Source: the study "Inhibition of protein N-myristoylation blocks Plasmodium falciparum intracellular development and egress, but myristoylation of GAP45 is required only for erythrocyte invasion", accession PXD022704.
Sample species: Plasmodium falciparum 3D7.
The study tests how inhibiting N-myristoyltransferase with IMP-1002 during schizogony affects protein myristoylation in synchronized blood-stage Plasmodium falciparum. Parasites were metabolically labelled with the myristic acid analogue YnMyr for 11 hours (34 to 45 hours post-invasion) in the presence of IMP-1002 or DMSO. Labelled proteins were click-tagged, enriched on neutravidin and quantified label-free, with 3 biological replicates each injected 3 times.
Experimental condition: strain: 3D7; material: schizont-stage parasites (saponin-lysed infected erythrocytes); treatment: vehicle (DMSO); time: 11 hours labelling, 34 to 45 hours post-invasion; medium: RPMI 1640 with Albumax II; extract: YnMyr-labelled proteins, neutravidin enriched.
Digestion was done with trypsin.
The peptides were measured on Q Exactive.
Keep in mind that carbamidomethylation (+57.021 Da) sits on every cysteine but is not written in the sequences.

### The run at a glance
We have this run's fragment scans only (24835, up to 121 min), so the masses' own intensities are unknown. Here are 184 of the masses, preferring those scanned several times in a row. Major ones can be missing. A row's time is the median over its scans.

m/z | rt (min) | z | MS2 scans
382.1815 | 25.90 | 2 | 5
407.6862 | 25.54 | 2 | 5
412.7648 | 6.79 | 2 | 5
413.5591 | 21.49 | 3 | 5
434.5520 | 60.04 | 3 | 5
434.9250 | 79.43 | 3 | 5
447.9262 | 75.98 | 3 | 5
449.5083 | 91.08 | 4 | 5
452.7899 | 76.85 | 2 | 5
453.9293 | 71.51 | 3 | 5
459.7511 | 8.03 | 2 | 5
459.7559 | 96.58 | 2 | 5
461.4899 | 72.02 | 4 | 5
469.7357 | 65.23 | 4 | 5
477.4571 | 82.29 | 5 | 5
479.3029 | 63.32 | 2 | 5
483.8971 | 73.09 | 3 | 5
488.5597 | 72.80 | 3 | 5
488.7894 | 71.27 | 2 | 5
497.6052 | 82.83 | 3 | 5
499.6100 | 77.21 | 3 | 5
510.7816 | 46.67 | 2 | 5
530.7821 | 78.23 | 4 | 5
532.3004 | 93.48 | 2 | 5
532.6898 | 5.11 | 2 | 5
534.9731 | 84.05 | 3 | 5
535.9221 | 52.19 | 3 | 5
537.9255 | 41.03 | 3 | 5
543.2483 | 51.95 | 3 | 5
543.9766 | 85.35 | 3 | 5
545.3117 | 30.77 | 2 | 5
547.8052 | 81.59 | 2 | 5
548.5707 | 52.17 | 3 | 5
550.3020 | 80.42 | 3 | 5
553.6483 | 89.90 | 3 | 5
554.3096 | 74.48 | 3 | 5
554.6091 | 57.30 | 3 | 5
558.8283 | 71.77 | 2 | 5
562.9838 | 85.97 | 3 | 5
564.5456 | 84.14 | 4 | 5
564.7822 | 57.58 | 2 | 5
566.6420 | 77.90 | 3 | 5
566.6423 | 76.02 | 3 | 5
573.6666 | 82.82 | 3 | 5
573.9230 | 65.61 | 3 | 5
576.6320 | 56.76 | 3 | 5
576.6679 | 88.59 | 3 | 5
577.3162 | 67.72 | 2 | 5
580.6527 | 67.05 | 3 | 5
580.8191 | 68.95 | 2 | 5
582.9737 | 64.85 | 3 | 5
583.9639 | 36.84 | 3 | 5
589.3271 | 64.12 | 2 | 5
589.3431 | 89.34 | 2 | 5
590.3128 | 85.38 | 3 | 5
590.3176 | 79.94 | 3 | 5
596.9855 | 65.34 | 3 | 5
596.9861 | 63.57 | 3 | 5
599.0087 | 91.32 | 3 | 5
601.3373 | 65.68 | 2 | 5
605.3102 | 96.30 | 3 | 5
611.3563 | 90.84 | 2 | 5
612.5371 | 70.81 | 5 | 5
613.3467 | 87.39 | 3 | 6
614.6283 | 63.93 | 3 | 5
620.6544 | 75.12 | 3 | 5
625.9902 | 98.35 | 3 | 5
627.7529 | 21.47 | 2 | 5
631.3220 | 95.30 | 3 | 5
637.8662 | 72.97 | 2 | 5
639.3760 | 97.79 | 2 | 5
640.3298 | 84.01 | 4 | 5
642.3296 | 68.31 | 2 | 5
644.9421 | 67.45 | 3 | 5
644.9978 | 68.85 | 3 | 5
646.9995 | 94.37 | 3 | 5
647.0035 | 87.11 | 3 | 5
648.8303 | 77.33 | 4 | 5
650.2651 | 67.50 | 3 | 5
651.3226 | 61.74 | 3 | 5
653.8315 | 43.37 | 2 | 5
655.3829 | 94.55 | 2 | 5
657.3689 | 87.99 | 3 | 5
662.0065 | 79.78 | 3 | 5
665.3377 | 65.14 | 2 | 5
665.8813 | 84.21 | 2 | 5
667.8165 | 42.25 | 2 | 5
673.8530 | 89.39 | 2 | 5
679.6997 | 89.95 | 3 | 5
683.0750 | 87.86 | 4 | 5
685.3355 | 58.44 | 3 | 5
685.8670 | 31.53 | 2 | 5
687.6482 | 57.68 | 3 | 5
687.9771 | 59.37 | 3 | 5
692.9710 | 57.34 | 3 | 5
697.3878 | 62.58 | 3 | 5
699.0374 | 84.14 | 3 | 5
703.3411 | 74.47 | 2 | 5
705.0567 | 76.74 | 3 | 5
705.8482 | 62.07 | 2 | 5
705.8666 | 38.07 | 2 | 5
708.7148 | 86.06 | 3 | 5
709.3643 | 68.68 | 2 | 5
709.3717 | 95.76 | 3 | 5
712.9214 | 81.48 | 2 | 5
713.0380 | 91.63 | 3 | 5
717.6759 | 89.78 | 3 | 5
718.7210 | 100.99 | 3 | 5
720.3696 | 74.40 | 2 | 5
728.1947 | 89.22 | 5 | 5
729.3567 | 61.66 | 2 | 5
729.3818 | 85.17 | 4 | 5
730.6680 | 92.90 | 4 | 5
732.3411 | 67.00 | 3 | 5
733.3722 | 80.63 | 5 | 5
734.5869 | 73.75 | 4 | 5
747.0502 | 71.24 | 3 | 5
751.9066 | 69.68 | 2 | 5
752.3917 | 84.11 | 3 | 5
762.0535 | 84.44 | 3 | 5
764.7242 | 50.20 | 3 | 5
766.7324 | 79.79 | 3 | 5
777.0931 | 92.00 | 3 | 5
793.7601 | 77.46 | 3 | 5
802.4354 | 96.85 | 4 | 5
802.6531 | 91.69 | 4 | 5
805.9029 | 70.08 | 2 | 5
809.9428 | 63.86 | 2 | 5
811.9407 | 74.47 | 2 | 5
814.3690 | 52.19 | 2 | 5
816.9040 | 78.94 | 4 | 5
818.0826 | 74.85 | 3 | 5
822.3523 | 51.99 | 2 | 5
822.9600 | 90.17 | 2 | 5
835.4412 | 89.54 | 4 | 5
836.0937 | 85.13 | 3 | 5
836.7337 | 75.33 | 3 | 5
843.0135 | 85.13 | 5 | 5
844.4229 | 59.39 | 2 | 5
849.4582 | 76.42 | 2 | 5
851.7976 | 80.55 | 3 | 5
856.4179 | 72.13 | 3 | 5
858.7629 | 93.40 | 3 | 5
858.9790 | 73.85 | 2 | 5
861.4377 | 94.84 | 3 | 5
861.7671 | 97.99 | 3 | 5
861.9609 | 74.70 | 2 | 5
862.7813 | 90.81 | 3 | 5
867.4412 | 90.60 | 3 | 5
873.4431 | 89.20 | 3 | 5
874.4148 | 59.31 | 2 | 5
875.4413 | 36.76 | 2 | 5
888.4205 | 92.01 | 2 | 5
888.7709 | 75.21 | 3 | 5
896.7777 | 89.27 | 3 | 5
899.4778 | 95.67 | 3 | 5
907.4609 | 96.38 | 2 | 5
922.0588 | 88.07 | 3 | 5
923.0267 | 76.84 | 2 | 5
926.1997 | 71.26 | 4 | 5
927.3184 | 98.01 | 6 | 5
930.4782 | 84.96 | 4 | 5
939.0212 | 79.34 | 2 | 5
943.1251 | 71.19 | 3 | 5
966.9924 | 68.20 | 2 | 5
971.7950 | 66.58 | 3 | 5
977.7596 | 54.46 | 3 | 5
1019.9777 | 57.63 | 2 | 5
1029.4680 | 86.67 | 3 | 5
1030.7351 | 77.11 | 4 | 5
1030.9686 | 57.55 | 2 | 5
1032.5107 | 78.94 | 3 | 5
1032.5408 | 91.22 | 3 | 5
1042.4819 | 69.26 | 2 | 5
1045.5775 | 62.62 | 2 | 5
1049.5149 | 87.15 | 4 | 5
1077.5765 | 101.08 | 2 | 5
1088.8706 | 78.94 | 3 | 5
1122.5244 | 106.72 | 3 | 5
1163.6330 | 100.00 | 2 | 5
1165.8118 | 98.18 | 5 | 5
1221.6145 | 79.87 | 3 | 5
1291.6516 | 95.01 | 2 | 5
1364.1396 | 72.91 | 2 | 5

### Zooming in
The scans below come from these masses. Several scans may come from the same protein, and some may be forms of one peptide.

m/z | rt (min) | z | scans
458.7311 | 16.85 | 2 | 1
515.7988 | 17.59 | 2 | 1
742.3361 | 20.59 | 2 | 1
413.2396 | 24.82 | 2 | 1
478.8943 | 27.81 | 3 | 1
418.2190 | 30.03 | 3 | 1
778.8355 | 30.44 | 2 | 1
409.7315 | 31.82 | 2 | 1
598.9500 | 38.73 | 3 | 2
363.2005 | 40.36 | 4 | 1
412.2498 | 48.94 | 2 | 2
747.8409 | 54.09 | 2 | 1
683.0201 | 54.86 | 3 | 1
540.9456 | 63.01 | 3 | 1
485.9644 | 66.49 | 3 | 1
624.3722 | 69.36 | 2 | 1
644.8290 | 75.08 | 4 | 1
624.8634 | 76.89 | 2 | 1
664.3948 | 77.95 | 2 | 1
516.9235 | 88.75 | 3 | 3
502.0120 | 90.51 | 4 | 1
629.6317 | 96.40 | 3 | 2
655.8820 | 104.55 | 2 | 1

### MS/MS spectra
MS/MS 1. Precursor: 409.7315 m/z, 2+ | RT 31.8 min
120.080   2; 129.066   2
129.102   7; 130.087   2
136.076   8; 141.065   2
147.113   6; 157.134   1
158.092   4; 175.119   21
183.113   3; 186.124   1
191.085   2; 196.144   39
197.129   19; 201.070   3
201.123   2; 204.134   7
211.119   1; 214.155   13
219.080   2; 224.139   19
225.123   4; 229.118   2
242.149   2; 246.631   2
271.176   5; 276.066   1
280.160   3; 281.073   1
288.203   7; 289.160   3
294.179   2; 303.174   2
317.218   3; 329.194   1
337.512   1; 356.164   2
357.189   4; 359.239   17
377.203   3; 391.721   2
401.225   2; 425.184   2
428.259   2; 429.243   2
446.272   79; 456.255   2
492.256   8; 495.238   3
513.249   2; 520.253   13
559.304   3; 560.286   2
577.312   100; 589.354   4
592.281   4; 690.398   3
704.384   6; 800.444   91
Fragment assignments: 577.312 (y5); 446.272 (y4); 175.119 (y1); 224.139 (b2-H2O); 359.239 (y3); 214.155 (a2); 288.203 (y2); 271.176 (y2-NH3); 225.123 (b2-NH3); 158.092 (y1-NH3); 690.398 (y6); 559.304 (y5-H2O); 289.160 (y5^2); 201.070 (int MS-H2O); 513.249 (b5-H2O); 356.164 (b3-NH3); 242.149 (b2); 560.286 (y5-NH3); 429.243 (y4-NH3); 428.259 (y4-H2O); 219.080 (int MS); 191.085 (int MS-CO)
Possible peptides: {"QLMSAIR": "99%"}
Source protein: High molecular weight rhoptry protein 2 (RhopH2, C0H571)

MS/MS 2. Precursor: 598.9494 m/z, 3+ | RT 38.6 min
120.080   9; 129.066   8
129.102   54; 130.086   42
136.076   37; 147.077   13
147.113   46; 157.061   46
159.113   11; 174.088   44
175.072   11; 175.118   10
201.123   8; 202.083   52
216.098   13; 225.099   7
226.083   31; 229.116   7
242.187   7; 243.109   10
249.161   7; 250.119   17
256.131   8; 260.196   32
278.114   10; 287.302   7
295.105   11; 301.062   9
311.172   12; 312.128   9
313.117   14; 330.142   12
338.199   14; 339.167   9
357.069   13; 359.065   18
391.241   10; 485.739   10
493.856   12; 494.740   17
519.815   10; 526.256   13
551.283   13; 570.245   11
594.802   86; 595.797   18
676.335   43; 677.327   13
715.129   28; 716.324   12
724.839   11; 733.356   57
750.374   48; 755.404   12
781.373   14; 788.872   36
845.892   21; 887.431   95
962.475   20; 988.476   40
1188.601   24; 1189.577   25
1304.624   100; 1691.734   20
Fragment assignments: 887.431 (y7); 594.802 (y10^2); 733.356 (y12^2); 129.102 (y1-H2O); 202.083 (b2); 750.374 (y6); 147.113 (y1); 174.088 (a2); 676.335 (y11^2); 130.086 (y1-NH3); 988.476 (y8); 136.076 (imm Y); 788.872 (y13-NH3^2); 260.196 (y2); 1188.601 (y10); 494.740 (y8^2); 250.119 (int NY-CO); 313.117 (b3-NH3); 551.283 (y9^2); 216.098 (int SQ); 330.142 (b3); 724.839 (y12-NH3^2); 278.114 (int NY); 485.739 (y8-H2O^2); 391.241 (y3); 243.109 (int QN); 312.128 (b3-H2O); 201.123 (int SL); 242.187 (y2-H2O)
Possible peptides: {"NSQNYSLTHTEEMIK": "99%"}
Source protein: High molecular weight rhoptry protein 2 (RhopH2, C0H571)

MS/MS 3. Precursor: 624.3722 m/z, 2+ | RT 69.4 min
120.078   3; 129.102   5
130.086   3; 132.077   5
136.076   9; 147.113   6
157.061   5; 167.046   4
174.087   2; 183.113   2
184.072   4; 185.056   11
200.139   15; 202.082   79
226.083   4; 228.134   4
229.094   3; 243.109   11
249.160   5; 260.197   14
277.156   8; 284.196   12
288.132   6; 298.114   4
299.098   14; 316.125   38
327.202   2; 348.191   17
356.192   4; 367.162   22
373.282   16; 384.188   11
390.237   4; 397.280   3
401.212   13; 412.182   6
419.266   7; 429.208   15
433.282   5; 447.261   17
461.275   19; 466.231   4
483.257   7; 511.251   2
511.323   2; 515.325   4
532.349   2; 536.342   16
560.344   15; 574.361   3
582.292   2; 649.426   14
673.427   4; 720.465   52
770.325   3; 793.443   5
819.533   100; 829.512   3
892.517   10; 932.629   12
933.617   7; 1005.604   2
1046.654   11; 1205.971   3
Fragment assignments: 819.533 (y7); 202.082 (b2); 720.465 (y6); 316.125 (b3); 461.275 (int ALYI); 348.191 (int ALY); 447.261 (int VALY); 373.282 (y3); 536.342 (y4); 200.139 (int NI-CO); 429.208 (b4); 649.426 (y5); 260.197 (y2); 299.098 (b3-NH3); 401.212 (a4); 932.629 (y8); 284.196 (int IVA); 1046.654 (y9); 185.056 (b2-NH3); 136.076 (imm Y); 277.156 (int LY); 147.113 (y1); 412.182 (b4-NH3); 288.132 (a3); 249.160 (int LY-CO); 129.102 (y1-H2O); 515.325 (y9-NH3^2); 228.134 (int NI); 298.114 (b3-H2O); 184.072 (b2-H2O); 390.237 (int LYI); 130.086 (y1-NH3); 229.094 (int NN); 397.280 (int IVAL); 174.087 (a2); 511.251 (b5-NH3); 582.292 (b6-NH3); 327.202 (int NIV)
Possible peptides: {"SNNIVALYILK": "99%"}
Source protein: High molecular weight rhoptry protein 2 (RhopH2, C0H571)

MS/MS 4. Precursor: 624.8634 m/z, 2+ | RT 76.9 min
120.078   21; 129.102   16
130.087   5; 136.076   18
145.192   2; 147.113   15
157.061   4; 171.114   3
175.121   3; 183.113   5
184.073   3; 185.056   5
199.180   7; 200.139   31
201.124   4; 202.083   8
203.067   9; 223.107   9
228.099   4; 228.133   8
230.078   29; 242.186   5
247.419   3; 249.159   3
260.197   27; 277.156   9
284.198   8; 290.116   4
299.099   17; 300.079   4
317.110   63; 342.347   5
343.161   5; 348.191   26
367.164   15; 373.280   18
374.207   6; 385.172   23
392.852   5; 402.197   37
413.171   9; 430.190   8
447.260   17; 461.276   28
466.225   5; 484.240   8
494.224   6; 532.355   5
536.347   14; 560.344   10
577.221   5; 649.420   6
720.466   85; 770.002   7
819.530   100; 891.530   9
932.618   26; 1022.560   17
Relative to scan 3, the neutral mass is about 0.98 Da heavier. The peaks in common include scan 3's y1, y2, y3, y4, y5, y6, y7 and y8. Shifted by that mass: scan 3's b2 to 203.067, b3 to 317.110, b4 to 430.190.
Fragment assignments: 819.530 (y7); 720.466 (y6); 317.110 (b3); 402.197 (a4); 200.139 (int NI-CO); 230.078 (int N[+0.9840]N); 461.276 (int ALYI); 260.197 (y2); 348.191 (int ALY); 932.618 (y8); 373.280 (y3); 136.076 (imm Y); 447.260 (int VALY); 299.099 (b3-H2O); 129.102 (y1-H2O); 147.113 (y1); 536.347 (y4); 277.156 (int LY); 413.171 (b4-NH3); 203.067 (b2); 284.198 (int IVA); 228.133 (int NI); 202.083 (int N[+0.9840]N-CO); 430.190 (b4); 649.420 (y5); 185.056 (b2-H2O); 130.087 (y1-NH3); 343.161 (int N[+0.9840]NI); 242.186 (y2-H2O); 300.079 (b3-NH3); 249.159 (int LY-CO); 171.114 (int VA)
Possible peptides: {"SN[+0.9840]NIVALYILK": "60%", "SNN[+0.9840]IVALYILK": "40%"}
The doubt is over which residue is modified.
Source protein: High molecular weight rhoptry protein 2 (RhopH2, C0H571)

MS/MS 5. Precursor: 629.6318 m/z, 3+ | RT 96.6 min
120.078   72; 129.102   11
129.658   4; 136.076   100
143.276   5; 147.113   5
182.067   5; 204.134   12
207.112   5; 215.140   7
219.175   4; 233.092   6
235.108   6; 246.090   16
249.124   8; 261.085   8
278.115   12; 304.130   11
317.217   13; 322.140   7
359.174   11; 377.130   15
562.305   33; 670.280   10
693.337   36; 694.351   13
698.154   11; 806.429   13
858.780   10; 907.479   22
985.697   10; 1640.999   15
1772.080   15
Fragment assignments: 136.076 (imm Y); 120.078 (imm F); 693.337 (y6); 562.305 (y5); 907.479 (y8); 246.090 (int MN); 377.130 (int MNM); 317.217 (y3); 806.429 (y7); 204.134 (y2); 278.115 (b2); 129.102 (y1-H2O); 359.174 (int LMN); 304.130 (int ASY-H2O); 670.280 (b6); 249.124 (int FT); 261.085 (b2-NH3); 322.140 (int ASY); 215.140 (int TL); 235.108 (int YA); 207.112 (int YA-CO); 147.113 (y1)
Possible peptides: {"YNASYAYFTLMNMIGK": "99%"}
Source protein: High molecular weight rhoptry protein 2 (RhopH2, C0H571)

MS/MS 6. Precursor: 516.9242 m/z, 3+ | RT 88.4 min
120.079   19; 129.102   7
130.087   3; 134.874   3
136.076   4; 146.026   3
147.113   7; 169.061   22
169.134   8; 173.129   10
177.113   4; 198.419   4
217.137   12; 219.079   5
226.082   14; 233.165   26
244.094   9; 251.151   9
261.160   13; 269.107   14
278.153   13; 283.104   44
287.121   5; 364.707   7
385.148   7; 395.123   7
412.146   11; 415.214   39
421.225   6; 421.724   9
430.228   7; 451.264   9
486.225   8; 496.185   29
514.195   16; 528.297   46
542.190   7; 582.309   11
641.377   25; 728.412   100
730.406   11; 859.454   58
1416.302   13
Fragment assignments: 728.412 (y6); 859.454 (y7); 528.297 (y4); 283.104 (b3-H2O); 415.214 (y3); 233.165 (int FL-CO); 641.377 (y5); 169.061 (b2-H2O); 120.079 (imm F); 226.082 (int NE-H2O); 269.107 (int HM); 278.153 (y2); 261.160 (int FL); 412.146 (b4-H2O); 451.264 (int SILH); 244.094 (int NE); 251.151 (int LH); 421.724 (y7-NH3^2); 147.113 (y1); 364.707 (y6^2); 430.228 (y7^2); 129.102 (y1-H2O); 421.225 (y7-H2O^2); 219.079 (int MS); 130.087 (y1-NH3)
Possible peptides: {"EGNEFLMSILHMK": "99%"}
Source protein: High molecular weight rhoptry protein 2 (RhopH2, C0H571)

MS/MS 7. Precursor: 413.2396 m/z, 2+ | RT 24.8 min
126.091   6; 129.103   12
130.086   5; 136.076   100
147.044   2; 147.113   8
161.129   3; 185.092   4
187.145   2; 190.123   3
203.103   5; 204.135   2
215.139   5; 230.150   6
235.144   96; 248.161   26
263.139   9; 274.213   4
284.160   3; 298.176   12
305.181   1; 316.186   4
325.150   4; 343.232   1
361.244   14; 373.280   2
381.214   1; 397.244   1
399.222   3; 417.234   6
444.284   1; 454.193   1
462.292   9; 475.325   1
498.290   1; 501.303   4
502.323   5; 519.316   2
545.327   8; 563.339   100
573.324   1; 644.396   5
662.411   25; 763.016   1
Fragment assignments: 563.339 (y5); 136.076 (imm Y); 235.144 (a2); 248.161 (y2); 662.411 (y6); 361.244 (y3); 298.176 (int TTL-H2O); 129.103 (y1-H2O); 263.139 (b2); 462.292 (y4); 545.327 (y5-H2O); 147.113 (y1); 230.150 (y2-H2O); 417.234 (int TTLT); 130.086 (y1-NH3); 644.396 (y6-H2O); 203.103 (int TT); 215.139 (int TL); 185.092 (int TT-H2O); 316.186 (int TTL); 187.145 (int TL-CO); 343.232 (y3-H2O); 444.284 (y4-H2O)
Possible peptides: {"YVTTLTK": "99%"}
Source protein: High molecular weight rhoptry protein 2 (RhopH2, C0H571)

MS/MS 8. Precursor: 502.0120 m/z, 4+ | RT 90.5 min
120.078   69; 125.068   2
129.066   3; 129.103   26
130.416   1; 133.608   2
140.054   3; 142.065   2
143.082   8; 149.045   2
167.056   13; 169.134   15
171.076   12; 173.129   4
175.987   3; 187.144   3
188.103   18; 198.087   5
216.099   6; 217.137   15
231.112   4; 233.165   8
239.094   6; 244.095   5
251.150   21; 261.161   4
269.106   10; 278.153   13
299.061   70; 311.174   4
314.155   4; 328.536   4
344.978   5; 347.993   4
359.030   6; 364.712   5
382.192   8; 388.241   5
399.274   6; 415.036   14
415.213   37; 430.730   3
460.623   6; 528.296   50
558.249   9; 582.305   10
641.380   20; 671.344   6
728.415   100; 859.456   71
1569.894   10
Against scan 6, this peptide measures about 456.27 Da heavier. Shared peaks include that scan's y2, y3, y4, y5, y6, y6^2 and y7.
Fragment assignments: 728.415 (y6); 859.456 (y7); 528.296 (y4); 415.213 (y3); 129.103 (y1-H2O); 251.150 (int LH); 641.380 (y5); 188.103 (a2); 278.153 (y2); 269.106 (int HM); 233.165 (int FL-CO); 382.192 (int LHM); 216.099 (b2); 364.712 (y6^2); 244.095 (int NE); 198.087 (b2-H2O); 261.161 (int FL); 311.174 (b3-H2O)
Possible peptides: {"NTIKEGNEFLMSILHMK": "90%"}
Source protein: High molecular weight rhoptry protein 2 (RhopH2, C0H571)

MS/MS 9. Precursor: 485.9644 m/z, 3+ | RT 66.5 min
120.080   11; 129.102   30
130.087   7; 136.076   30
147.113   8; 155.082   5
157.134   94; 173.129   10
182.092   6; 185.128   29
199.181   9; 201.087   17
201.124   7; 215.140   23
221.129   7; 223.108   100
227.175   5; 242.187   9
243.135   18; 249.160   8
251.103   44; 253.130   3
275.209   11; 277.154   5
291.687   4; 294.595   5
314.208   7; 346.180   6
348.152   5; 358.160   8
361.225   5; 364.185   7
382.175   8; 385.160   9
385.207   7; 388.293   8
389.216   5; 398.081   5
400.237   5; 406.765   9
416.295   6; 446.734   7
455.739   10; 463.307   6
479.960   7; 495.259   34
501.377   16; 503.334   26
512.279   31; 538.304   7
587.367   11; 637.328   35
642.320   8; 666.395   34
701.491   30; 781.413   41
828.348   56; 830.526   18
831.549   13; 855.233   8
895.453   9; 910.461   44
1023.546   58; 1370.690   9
Fragment assignments: 495.259 (b5-H2O); 129.102 (y1-H2O); 701.491 (y6); 830.526 (y7); 501.377 (y4); 275.209 (y2); 406.765 (y7-H2O^2); 147.113 (y1); 382.175 (b4-H2O); 388.293 (y3); 479.960 (prec-H2O^3); 130.087 (y1-NH3); 463.307 (y8-H2O^2); 182.092 (b2-H2O); 253.130 (b3-H2O)
Possible peptides: {"QAAELLESIILKK": "99%"}
Source protein: High molecular weight rhoptry protein 2 (RhopH2, C0H571)
Looks chimeric with: ALSYLEDYSLRK (3+), giving 185.128 (b2); 503.334 (y4); 666.395 (y5); 910.461 (y7); 1023.546 (y8)

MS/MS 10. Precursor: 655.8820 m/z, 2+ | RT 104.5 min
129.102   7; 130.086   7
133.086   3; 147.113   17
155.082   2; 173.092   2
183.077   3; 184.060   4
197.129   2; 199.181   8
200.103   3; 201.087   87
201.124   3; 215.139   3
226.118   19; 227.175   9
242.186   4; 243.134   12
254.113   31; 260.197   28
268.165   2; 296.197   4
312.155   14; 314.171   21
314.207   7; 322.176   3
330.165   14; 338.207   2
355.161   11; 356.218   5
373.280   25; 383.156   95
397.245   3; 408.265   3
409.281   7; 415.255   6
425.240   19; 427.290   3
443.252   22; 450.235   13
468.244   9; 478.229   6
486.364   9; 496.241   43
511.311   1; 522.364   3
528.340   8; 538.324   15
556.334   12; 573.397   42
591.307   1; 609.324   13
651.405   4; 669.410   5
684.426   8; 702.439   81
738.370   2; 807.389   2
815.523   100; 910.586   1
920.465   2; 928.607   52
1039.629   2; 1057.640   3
Fragment assignments: 815.523 (y7); 383.156 (b4); 201.087 (int AE); 702.439 (y6); 928.607 (y8); 496.241 (b5); 573.397 (y5); 254.113 (b3); 260.197 (y2); 373.280 (y3); 443.252 (int LLES); 314.171 (int AEL); 226.118 (a3); 147.113 (y1); 330.165 (int LES); 312.155 (int LES-H2O); 609.324 (b6); 243.134 (int EL); 556.334 (y10-NH3^2); 355.161 (a4); 486.364 (y4); 227.175 (int LL); 468.244 (a5); 199.181 (int LL-CO); 684.426 (y6-H2O); 314.207 (int SII); 130.086 (y1-NH3); 129.102 (y1-H2O); 478.229 (b5-H2O); 356.218 (int ELL); 242.186 (y2-H2O); 296.197 (int SII-H2O); 215.139 (int EL-CO); 201.124 (int SI); 1057.640 (y9); 427.290 (int SIIL); 183.077 (b2); 408.265 (y7^2); 155.082 (a2); 173.092 (int AE-CO); 920.465 (b9-H2O); 738.370 (b7); 338.207 (int ELL-H2O); 807.389 (b8-H2O); 591.307 (b6-H2O)
Possible peptides: {"[-17.0265]-QAAELLESIILK": "99%"}
Source protein: High molecular weight rhoptry protein 2 (RhopH2, C0H571)

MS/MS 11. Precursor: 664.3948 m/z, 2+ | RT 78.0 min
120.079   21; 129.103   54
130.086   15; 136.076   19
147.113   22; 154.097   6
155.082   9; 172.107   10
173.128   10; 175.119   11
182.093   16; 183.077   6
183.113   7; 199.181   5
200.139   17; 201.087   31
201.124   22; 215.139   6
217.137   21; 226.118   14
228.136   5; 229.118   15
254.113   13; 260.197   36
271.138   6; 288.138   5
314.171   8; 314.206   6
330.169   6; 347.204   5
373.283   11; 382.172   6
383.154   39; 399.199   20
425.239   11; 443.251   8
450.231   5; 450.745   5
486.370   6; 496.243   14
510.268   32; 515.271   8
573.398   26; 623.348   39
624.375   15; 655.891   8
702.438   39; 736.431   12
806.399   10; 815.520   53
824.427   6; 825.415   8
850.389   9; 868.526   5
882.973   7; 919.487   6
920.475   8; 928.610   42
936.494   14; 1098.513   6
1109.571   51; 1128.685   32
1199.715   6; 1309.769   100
Against scan 10, this peptide measures about 17.03 Da heavier. Recurring here: scan 10's y1, y2, y3, y4, y5, y6, y7 and y8. Moved by the same mass: that scan's b3 to 271.138.
Fragment assignments: 129.103 (y1-H2O); 815.520 (y7); 928.610 (y8); 702.438 (y6); 383.154 (b4-NH3); 260.197 (y2); 1128.685 (y10); 573.398 (y5); 147.113 (y1); 182.093 (b2-H2O); 130.086 (y1-NH3); 496.243 (b5-NH3); 254.113 (b3-NH3); 373.283 (y3); 172.107 (a2); 655.891 (prec-NH3^2); 825.415 (b8-NH3); 443.251 (int LLES); 314.171 (int AEL); 1199.715 (y11); 382.172 (b4-H2O); 824.427 (b8-H2O); 486.370 (y4); 314.206 (int SII); 183.077 (b2-NH3); 271.138 (b3)
Possible peptides: {"QAAELLESIILK": "99%"}
Source protein: High molecular weight rhoptry protein 2 (RhopH2, C0H571)

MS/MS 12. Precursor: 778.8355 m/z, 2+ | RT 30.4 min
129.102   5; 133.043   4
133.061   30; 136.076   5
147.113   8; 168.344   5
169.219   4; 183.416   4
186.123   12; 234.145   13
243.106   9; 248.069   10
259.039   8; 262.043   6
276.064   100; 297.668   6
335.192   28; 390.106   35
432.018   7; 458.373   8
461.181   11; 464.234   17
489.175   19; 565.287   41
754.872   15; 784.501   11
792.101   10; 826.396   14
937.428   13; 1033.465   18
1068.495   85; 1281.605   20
Fragment assignments: 276.064 (b2); 1068.495 (y9); 565.287 (y5); 390.106 (b3); 335.192 (y3); 1281.605 (y11); 489.175 (b4); 464.234 (y4); 826.396 (y7); 937.428 (y8-NH3); 234.145 (y2); 461.181 (a4); 248.069 (a2); 243.106 (int NQ); 147.113 (y1); 129.102 (y1-H2O); 133.043 (imm C(cam))
Possible peptides: {"DCNVNQNFTETSK": "99%"}
Source protein: High molecular weight rhoptry protein 2 (RhopH2, C0H571)

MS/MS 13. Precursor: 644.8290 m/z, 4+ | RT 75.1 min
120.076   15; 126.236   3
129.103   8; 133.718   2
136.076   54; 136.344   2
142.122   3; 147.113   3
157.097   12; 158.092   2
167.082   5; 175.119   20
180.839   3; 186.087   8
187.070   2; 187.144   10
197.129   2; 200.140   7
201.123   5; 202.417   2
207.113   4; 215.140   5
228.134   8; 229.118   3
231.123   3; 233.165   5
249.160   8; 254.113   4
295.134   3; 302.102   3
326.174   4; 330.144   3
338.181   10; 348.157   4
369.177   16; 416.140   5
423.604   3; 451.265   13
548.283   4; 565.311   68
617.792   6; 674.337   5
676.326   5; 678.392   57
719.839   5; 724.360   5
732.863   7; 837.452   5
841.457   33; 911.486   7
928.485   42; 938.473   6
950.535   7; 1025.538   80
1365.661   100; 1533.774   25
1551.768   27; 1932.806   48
Fragment assignments: 1365.661 (b12); 1025.538 (y8); 565.311 (y4); 678.392 (y5); 136.076 (imm Y); 928.485 (y7); 841.457 (y6); 1551.768 (b14); 1533.774 (b14-H2O); 175.119 (y1); 451.265 (y3); 187.144 (a2); 338.181 (y2); 228.134 (int IN); 186.087 (int NA); 950.535 (b8); 732.863 (b13^2); 200.140 (int IN-CO); 215.140 (b2); 674.337 (b12-H2O^2); 416.140 (int NADD); 724.360 (b6); 837.452 (b7); 548.283 (y4-NH3); 326.174 (b3-H2O); 348.157 (int PSY); 330.144 (int PSY-H2O); 197.129 (b2-H2O); 187.070 (int AD); 158.092 (y1-NH3)
Possible peptides: {"ITEDKHLINADDVSPSYINLYR": "99%"}
Source protein: High molecular weight rhoptry protein 2 (RhopH2, C0H571)

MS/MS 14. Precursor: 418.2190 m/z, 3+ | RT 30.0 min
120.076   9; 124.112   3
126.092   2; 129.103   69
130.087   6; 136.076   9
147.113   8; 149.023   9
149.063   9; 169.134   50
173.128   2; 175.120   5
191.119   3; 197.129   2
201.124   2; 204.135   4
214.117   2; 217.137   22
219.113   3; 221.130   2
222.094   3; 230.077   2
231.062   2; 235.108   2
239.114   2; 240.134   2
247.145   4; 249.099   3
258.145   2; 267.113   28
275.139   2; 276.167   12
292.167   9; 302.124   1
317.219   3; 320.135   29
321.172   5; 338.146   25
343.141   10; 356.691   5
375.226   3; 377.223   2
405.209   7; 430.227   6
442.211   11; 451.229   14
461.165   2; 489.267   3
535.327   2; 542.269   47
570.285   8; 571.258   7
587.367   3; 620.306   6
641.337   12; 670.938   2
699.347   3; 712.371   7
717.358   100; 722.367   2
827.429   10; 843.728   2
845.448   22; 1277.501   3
Fragment assignments: 717.358 (y6); 129.103 (y1-H2O); 217.137 (a2); 845.448 (y7); 442.211 (int PMNV); 343.141 (int PMN); 136.076 (imm Y); 570.285 (y9^2); 147.113 (y1); 571.258 (int PMNVE); 620.306 (y5); 130.087 (y1-NH3); 375.226 (y3); 489.267 (y4); 699.347 (y6-H2O); 258.145 (y2-H2O)
Possible peptides: {"LMYKPMNVEK": "99%"}
Source protein: High molecular weight rhoptry protein 2 (RhopH2, C0H571)

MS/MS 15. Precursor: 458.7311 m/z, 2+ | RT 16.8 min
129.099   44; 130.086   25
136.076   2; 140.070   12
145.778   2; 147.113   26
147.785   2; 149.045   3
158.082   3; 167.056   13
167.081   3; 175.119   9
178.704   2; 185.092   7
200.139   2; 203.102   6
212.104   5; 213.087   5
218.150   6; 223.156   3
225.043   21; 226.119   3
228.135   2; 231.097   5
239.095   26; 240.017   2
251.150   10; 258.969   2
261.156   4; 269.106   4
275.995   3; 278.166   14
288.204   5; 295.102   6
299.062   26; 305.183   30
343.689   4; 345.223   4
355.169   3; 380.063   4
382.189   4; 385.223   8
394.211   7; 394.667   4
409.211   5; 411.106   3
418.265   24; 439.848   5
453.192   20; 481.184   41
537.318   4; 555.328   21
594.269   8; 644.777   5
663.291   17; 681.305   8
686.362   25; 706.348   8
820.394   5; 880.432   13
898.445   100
Fragment assignments: 481.184 (b4-H2O); 305.183 (y3); 147.113 (y1); 686.362 (y6); 130.086 (y1-NH3); 418.265 (y4); 555.328 (y5); 278.166 (y5^2); 681.305 (b6-H2O); 594.269 (b5-H2O); 394.211 (y7^2); 218.150 (y2); 203.102 (a2); 213.087 (b2-H2O); 231.097 (b2); 537.318 (y5-H2O); 382.189 (int MHL); 343.689 (y6^2); 200.139 (y2-H2O)
Possible peptides: {"ETMHLSAK": "99%"}
Source protein: High molecular weight rhoptry protein 2 (RhopH2, C0H571)

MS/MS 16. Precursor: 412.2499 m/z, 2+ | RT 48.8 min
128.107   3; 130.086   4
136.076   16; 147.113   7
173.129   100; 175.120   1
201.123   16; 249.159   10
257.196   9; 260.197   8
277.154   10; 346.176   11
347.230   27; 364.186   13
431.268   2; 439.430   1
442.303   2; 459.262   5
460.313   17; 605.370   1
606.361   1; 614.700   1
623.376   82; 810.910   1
Fragment assignments: 173.129 (a2); 623.376 (y5); 347.230 (y3); 460.313 (y4); 201.123 (b2); 136.076 (imm Y); 364.186 (b3); 346.176 (b3-H2O); 249.159 (int LY-CO); 277.154 (int LY); 260.197 (y2); 147.113 (y1); 459.262 (b4-H2O); 130.086 (y1-NH3); 442.303 (y4-H2O); 605.370 (y5-H2O)
Possible peptides: {"SLYLSLK": "95%"}
Source protein: High molecular weight rhoptry protein 2 (RhopH2, C0H571)

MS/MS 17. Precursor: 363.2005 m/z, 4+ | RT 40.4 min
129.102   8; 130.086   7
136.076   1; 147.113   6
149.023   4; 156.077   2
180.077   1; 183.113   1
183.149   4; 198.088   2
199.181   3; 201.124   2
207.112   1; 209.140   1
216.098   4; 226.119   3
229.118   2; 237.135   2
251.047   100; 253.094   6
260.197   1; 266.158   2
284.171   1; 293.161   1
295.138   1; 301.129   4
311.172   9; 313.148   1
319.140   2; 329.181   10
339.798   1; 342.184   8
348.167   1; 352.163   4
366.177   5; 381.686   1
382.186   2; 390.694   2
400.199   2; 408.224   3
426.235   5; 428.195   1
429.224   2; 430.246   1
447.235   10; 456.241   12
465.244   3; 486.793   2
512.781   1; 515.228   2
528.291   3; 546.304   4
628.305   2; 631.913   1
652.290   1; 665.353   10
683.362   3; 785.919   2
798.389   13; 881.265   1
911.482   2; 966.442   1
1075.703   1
Fragment assignments: 798.389 (y6); 456.241 (y7^2); 329.181 (b3); 447.235 (y3); 311.172 (b3-H2O); 342.184 (y5^2); 129.102 (y1-H2O); 130.086 (y1-NH3); 147.113 (y1); 366.177 (int IDH); 426.235 (b4); 546.304 (y4); 352.163 (int DHV); 216.098 (b2); 528.291 (y4-H2O); 465.244 (int IDHV); 683.362 (y5); 408.224 (b4-H2O); 400.199 (int HVY); 198.088 (b2-H2O); 911.482 (y7); 429.224 (y3-H2O); 515.228 (int DHVY); 390.694 (y6-H2O^2); 136.076 (imm Y); 284.171 (y2); 512.781 (y8^2)
Possible peptides: {"QSLPIIDHVYHK": "99%"}
Source protein: High molecular weight rhoptry protein 2 (RhopH2, C0H571)

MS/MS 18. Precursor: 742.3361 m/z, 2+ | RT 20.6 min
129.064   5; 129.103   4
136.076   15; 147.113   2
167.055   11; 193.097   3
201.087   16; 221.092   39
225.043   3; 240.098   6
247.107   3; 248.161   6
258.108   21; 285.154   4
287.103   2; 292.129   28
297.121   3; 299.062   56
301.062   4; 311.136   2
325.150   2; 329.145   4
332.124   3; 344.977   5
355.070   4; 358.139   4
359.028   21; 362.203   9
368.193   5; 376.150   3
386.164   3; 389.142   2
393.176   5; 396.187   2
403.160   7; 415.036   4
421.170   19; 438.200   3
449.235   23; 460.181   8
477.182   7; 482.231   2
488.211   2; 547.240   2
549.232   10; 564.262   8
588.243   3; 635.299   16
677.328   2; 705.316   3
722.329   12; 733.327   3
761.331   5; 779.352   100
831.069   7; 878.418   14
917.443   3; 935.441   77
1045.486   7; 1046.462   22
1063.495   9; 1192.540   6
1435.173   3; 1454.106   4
Fragment assignments: 779.352 (y8); 935.441 (y10); 221.092 (b2); 292.129 (b3); 449.235 (y4); 1046.462 (y11-NH3); 258.108 (int EQ); 421.170 (b4); 635.299 (y6); 201.087 (int AE); 136.076 (imm Y); 878.418 (y9); 722.329 (y7); 549.232 (b5); 1063.495 (y11); 362.203 (y3); 564.262 (y5); 1045.486 (y11-H2O); 403.160 (b4-H2O); 240.098 (int EQ-H2O); 248.161 (y2); 1192.540 (y12); 393.176 (a4); 129.103 (y1-H2O); 285.154 (int QGV); 329.145 (int AEQ); 386.164 (int GAEQ); 588.243 (b6-H2O); 193.097 (a2); 733.327 (prec-H2O^2); 705.316 (b7); 677.328 (a7); 547.240 (y5-NH3); 311.136 (int AEQ-H2O); 147.113 (y1)
Possible peptides: {"YGAEQGVGSADSNTK": "99%"}
Source protein: High molecular weight rhoptry protein 2 (RhopH2, C0H571)

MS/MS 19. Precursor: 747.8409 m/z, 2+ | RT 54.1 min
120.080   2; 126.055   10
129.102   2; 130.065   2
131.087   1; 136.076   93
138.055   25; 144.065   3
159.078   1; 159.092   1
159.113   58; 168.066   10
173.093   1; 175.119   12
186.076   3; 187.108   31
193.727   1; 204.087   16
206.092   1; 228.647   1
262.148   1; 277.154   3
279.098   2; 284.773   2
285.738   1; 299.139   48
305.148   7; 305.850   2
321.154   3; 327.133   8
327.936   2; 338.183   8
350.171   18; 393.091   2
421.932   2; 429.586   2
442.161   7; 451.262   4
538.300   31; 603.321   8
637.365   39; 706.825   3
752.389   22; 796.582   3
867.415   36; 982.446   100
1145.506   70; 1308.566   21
Fragment assignments: 982.446 (y8); 136.076 (imm Y); 1145.506 (y9); 159.113 (a2); 299.139 (int YY-CO); 637.365 (y5); 867.415 (y7); 187.108 (b2); 538.300 (y4); 752.389 (y6); 1308.566 (y10); 350.171 (b3); 175.119 (y1); 327.133 (int YY); 338.183 (y2); 442.161 (int YYD); 451.262 (y3); 321.154 (y2-NH3); 277.154 (int LY); 279.098 (int YD)
Possible peptides: {"SVYYDDDVSLYR": "99%"}
Source protein: High molecular weight rhoptry protein 2 (RhopH2, C0H571)

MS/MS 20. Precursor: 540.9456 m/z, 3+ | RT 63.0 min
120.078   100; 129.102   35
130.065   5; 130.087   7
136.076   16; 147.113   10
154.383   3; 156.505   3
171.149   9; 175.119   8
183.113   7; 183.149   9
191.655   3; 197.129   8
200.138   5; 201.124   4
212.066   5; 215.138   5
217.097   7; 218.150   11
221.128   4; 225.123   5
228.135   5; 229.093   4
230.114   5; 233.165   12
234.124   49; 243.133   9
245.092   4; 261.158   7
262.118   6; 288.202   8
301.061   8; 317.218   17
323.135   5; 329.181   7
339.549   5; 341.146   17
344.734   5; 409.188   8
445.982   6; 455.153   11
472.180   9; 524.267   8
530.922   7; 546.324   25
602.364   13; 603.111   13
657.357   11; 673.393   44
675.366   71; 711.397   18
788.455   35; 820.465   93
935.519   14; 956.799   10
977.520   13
Fragment assignments: 675.366 (y6); 788.455 (y7); 129.102 (y1-H2O); 546.324 (y5); 317.218 (y3); 935.519 (y8); 233.165 (int FL-CO); 455.153 (b4-NH3); 657.357 (y6-H2O); 218.150 (y2); 147.113 (y1); 243.133 (int LE); 472.180 (b4); 197.129 (int LT-H2O); 130.087 (y1-NH3); 329.181 (y6-H2O^2); 261.158 (int FL); 230.114 (int TQ); 225.123 (int LE-H2O); 215.138 (int LT); 200.138 (y2-H2O); 228.135 (int QV); 212.066 (b2-NH3); 201.124 (y2-NH3); 229.093 (b2)
Possible peptides: {"NNDQLTFLETQVAK": "99%"}
Source protein: High molecular weight rhoptry protein 2 (RhopH2, C0H571)

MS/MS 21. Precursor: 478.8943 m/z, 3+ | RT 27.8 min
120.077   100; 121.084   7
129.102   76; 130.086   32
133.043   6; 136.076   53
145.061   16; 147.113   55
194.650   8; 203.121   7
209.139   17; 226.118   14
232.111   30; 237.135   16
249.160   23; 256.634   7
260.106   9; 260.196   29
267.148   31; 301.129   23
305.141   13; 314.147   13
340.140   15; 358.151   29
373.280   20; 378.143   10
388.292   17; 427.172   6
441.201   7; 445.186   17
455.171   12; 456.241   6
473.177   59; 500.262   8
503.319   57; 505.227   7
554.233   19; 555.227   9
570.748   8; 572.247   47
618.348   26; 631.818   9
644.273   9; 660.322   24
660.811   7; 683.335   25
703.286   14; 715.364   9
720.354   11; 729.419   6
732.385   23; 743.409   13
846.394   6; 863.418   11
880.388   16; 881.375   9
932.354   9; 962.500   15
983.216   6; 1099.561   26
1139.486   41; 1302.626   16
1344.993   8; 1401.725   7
Fragment assignments: 129.102 (y1-H2O); 473.177 (b4); 503.319 (y4); 147.113 (y1); 136.076 (imm Y); 572.247 (b5); 130.086 (y1-NH3); 358.151 (int GYH); 260.196 (y2); 1099.561 (y9); 618.348 (y5); 660.322 (y11^2); 301.129 (int YH); 732.385 (y6); 554.233 (b5-H2O); 445.186 (a4); 388.292 (y3); 209.139 (int HV-CO); 145.061 (a2); 237.135 (int HV); 1302.626 (y11-NH3); 962.500 (y8); 703.286 (b6); 455.171 (b4-H2O); 863.418 (y7); 715.364 (y6-NH3); 555.227 (b5-NH3); 631.818 (y10^2); 932.354 (b8); 194.650 (y3^2); 846.394 (y7-NH3)
Possible peptides: {"N[+0.9840]GYHVMNDDKLK": "98%"}
Source protein: High molecular weight rhoptry protein 2 (RhopH2, C0H571)

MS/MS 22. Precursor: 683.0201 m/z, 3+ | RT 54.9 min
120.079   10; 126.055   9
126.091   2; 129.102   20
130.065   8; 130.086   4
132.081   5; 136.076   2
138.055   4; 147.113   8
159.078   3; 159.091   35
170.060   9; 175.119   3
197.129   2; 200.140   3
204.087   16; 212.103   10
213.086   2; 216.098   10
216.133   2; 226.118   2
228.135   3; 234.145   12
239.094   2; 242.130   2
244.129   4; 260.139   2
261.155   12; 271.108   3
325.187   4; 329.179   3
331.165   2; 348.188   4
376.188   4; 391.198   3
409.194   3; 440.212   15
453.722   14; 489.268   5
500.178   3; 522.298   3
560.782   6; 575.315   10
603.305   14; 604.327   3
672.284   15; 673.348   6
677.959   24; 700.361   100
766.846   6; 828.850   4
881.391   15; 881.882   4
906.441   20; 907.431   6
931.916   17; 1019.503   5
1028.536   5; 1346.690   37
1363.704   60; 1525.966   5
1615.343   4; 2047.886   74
Fragment assignments: 700.361 (y6); 129.102 (y1-H2O); 906.441 (b8); 440.212 (int PNLD); 453.722 (b8^2); 603.305 (y5); 261.155 (y2); 120.079 (imm F); 147.113 (y1); 560.782 (b10^2); 1019.503 (b9); 1028.536 (y9); 489.268 (y4); 130.086 (y1-NH3); 244.129 (b2); 376.188 (y3); 325.187 (int NLP); 409.194 (b7-H2O^2); 329.179 (int LTN); 391.198 (b3); 216.133 (a2); 226.118 (b2-H2O)
Possible peptides: {"KDFTQTNALTNLPNLDNK": "99%"}
Source protein: High molecular weight rhoptry protein 2 (RhopH2, C0H571)

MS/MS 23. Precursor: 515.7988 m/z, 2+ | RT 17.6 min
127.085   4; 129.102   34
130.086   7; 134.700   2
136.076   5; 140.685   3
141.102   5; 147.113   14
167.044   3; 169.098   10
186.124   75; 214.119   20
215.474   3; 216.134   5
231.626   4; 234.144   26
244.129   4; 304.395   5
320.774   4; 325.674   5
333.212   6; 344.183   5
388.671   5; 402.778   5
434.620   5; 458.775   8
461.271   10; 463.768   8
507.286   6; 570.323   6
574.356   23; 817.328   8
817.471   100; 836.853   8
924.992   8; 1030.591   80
Fragment assignments: 817.471 (y7); 1030.591 (prec); 186.124 (a2); 129.102 (y1-H2O); 234.144 (y2); 574.356 (y5); 214.119 (b2); 147.113 (y1); 461.271 (y4); 458.775 (y8^2); 130.086 (y1-NH3); 570.323 (b5); 333.212 (y3); 507.286 (prec-NH3^2); 216.134 (y2-H2O); 244.129 (int DK)
Possible peptides: {"NVDKIQVSK": "99%"}
Source protein: High molecular weight rhoptry protein 2 (RhopH2, C0H571)

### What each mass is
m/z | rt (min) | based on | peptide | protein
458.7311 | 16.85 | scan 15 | ETMHLSAK | RhopH2
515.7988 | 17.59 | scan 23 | NVDKIQVSK | RhopH2
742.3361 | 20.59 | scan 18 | YGAEQGVGSADSNTK | RhopH2
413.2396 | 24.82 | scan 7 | YVTTLTK | RhopH2
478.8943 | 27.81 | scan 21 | N[+0.9840]GYHVMNDDKLK | RhopH2
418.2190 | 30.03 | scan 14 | LMYKPMNVEK | RhopH2
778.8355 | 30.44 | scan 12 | DCNVNQNFTETSK | RhopH2
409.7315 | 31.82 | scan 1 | QLMSAIR | RhopH2
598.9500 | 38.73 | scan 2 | NSQNYSLTHTEEMIK | RhopH2
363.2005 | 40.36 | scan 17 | QSLPIIDHVYHK | RhopH2
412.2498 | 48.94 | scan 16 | SLYLSLK | RhopH2
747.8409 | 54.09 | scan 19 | SVYYDDDVSLYR | RhopH2
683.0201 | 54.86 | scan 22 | KDFTQTNALTNLPNLDNK | RhopH2
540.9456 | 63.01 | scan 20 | NNDQLTFLETQVAK | RhopH2
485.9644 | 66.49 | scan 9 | QAAELLESIILKK | RhopH2
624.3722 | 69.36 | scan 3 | SNNIVALYILK | RhopH2
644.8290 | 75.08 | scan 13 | ITEDKHLINADDVSPSYINLYR | RhopH2
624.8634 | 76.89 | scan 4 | SN[+0.9840]NIVALYILK (site uncertain) | RhopH2
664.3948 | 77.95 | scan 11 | QAAELLESIILK | RhopH2
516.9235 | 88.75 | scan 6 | EGNEFLMSILHMK | RhopH2
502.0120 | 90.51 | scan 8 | NTIKEGNEFLMSILHMK | RhopH2
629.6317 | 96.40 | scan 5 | YNASYAYFTLMNMIGK | RhopH2
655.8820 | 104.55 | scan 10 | [-17.0265]-QAAELLESIILK | RhopH2

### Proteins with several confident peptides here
- Scans 1, 2, 3, 4, 5, 6, 7, 8, 9, 10, 11, 12, 13, 14, 15, 16, 17, 18, 19, 20, 21, 22 and 23: 21 peptides of High molecular weight rhoptry protein 2 (RhopH2, C0H571). These scans cover residues 30-44, 86-102, 123-129, 314-322, 336-343, 363-369, 371-377, 412-444, 476-493, 530-542, 588-601, 632-643, 713-728, 771-782, 803-817, 834-845, 917-926 and 953-965 of its 1378 residues.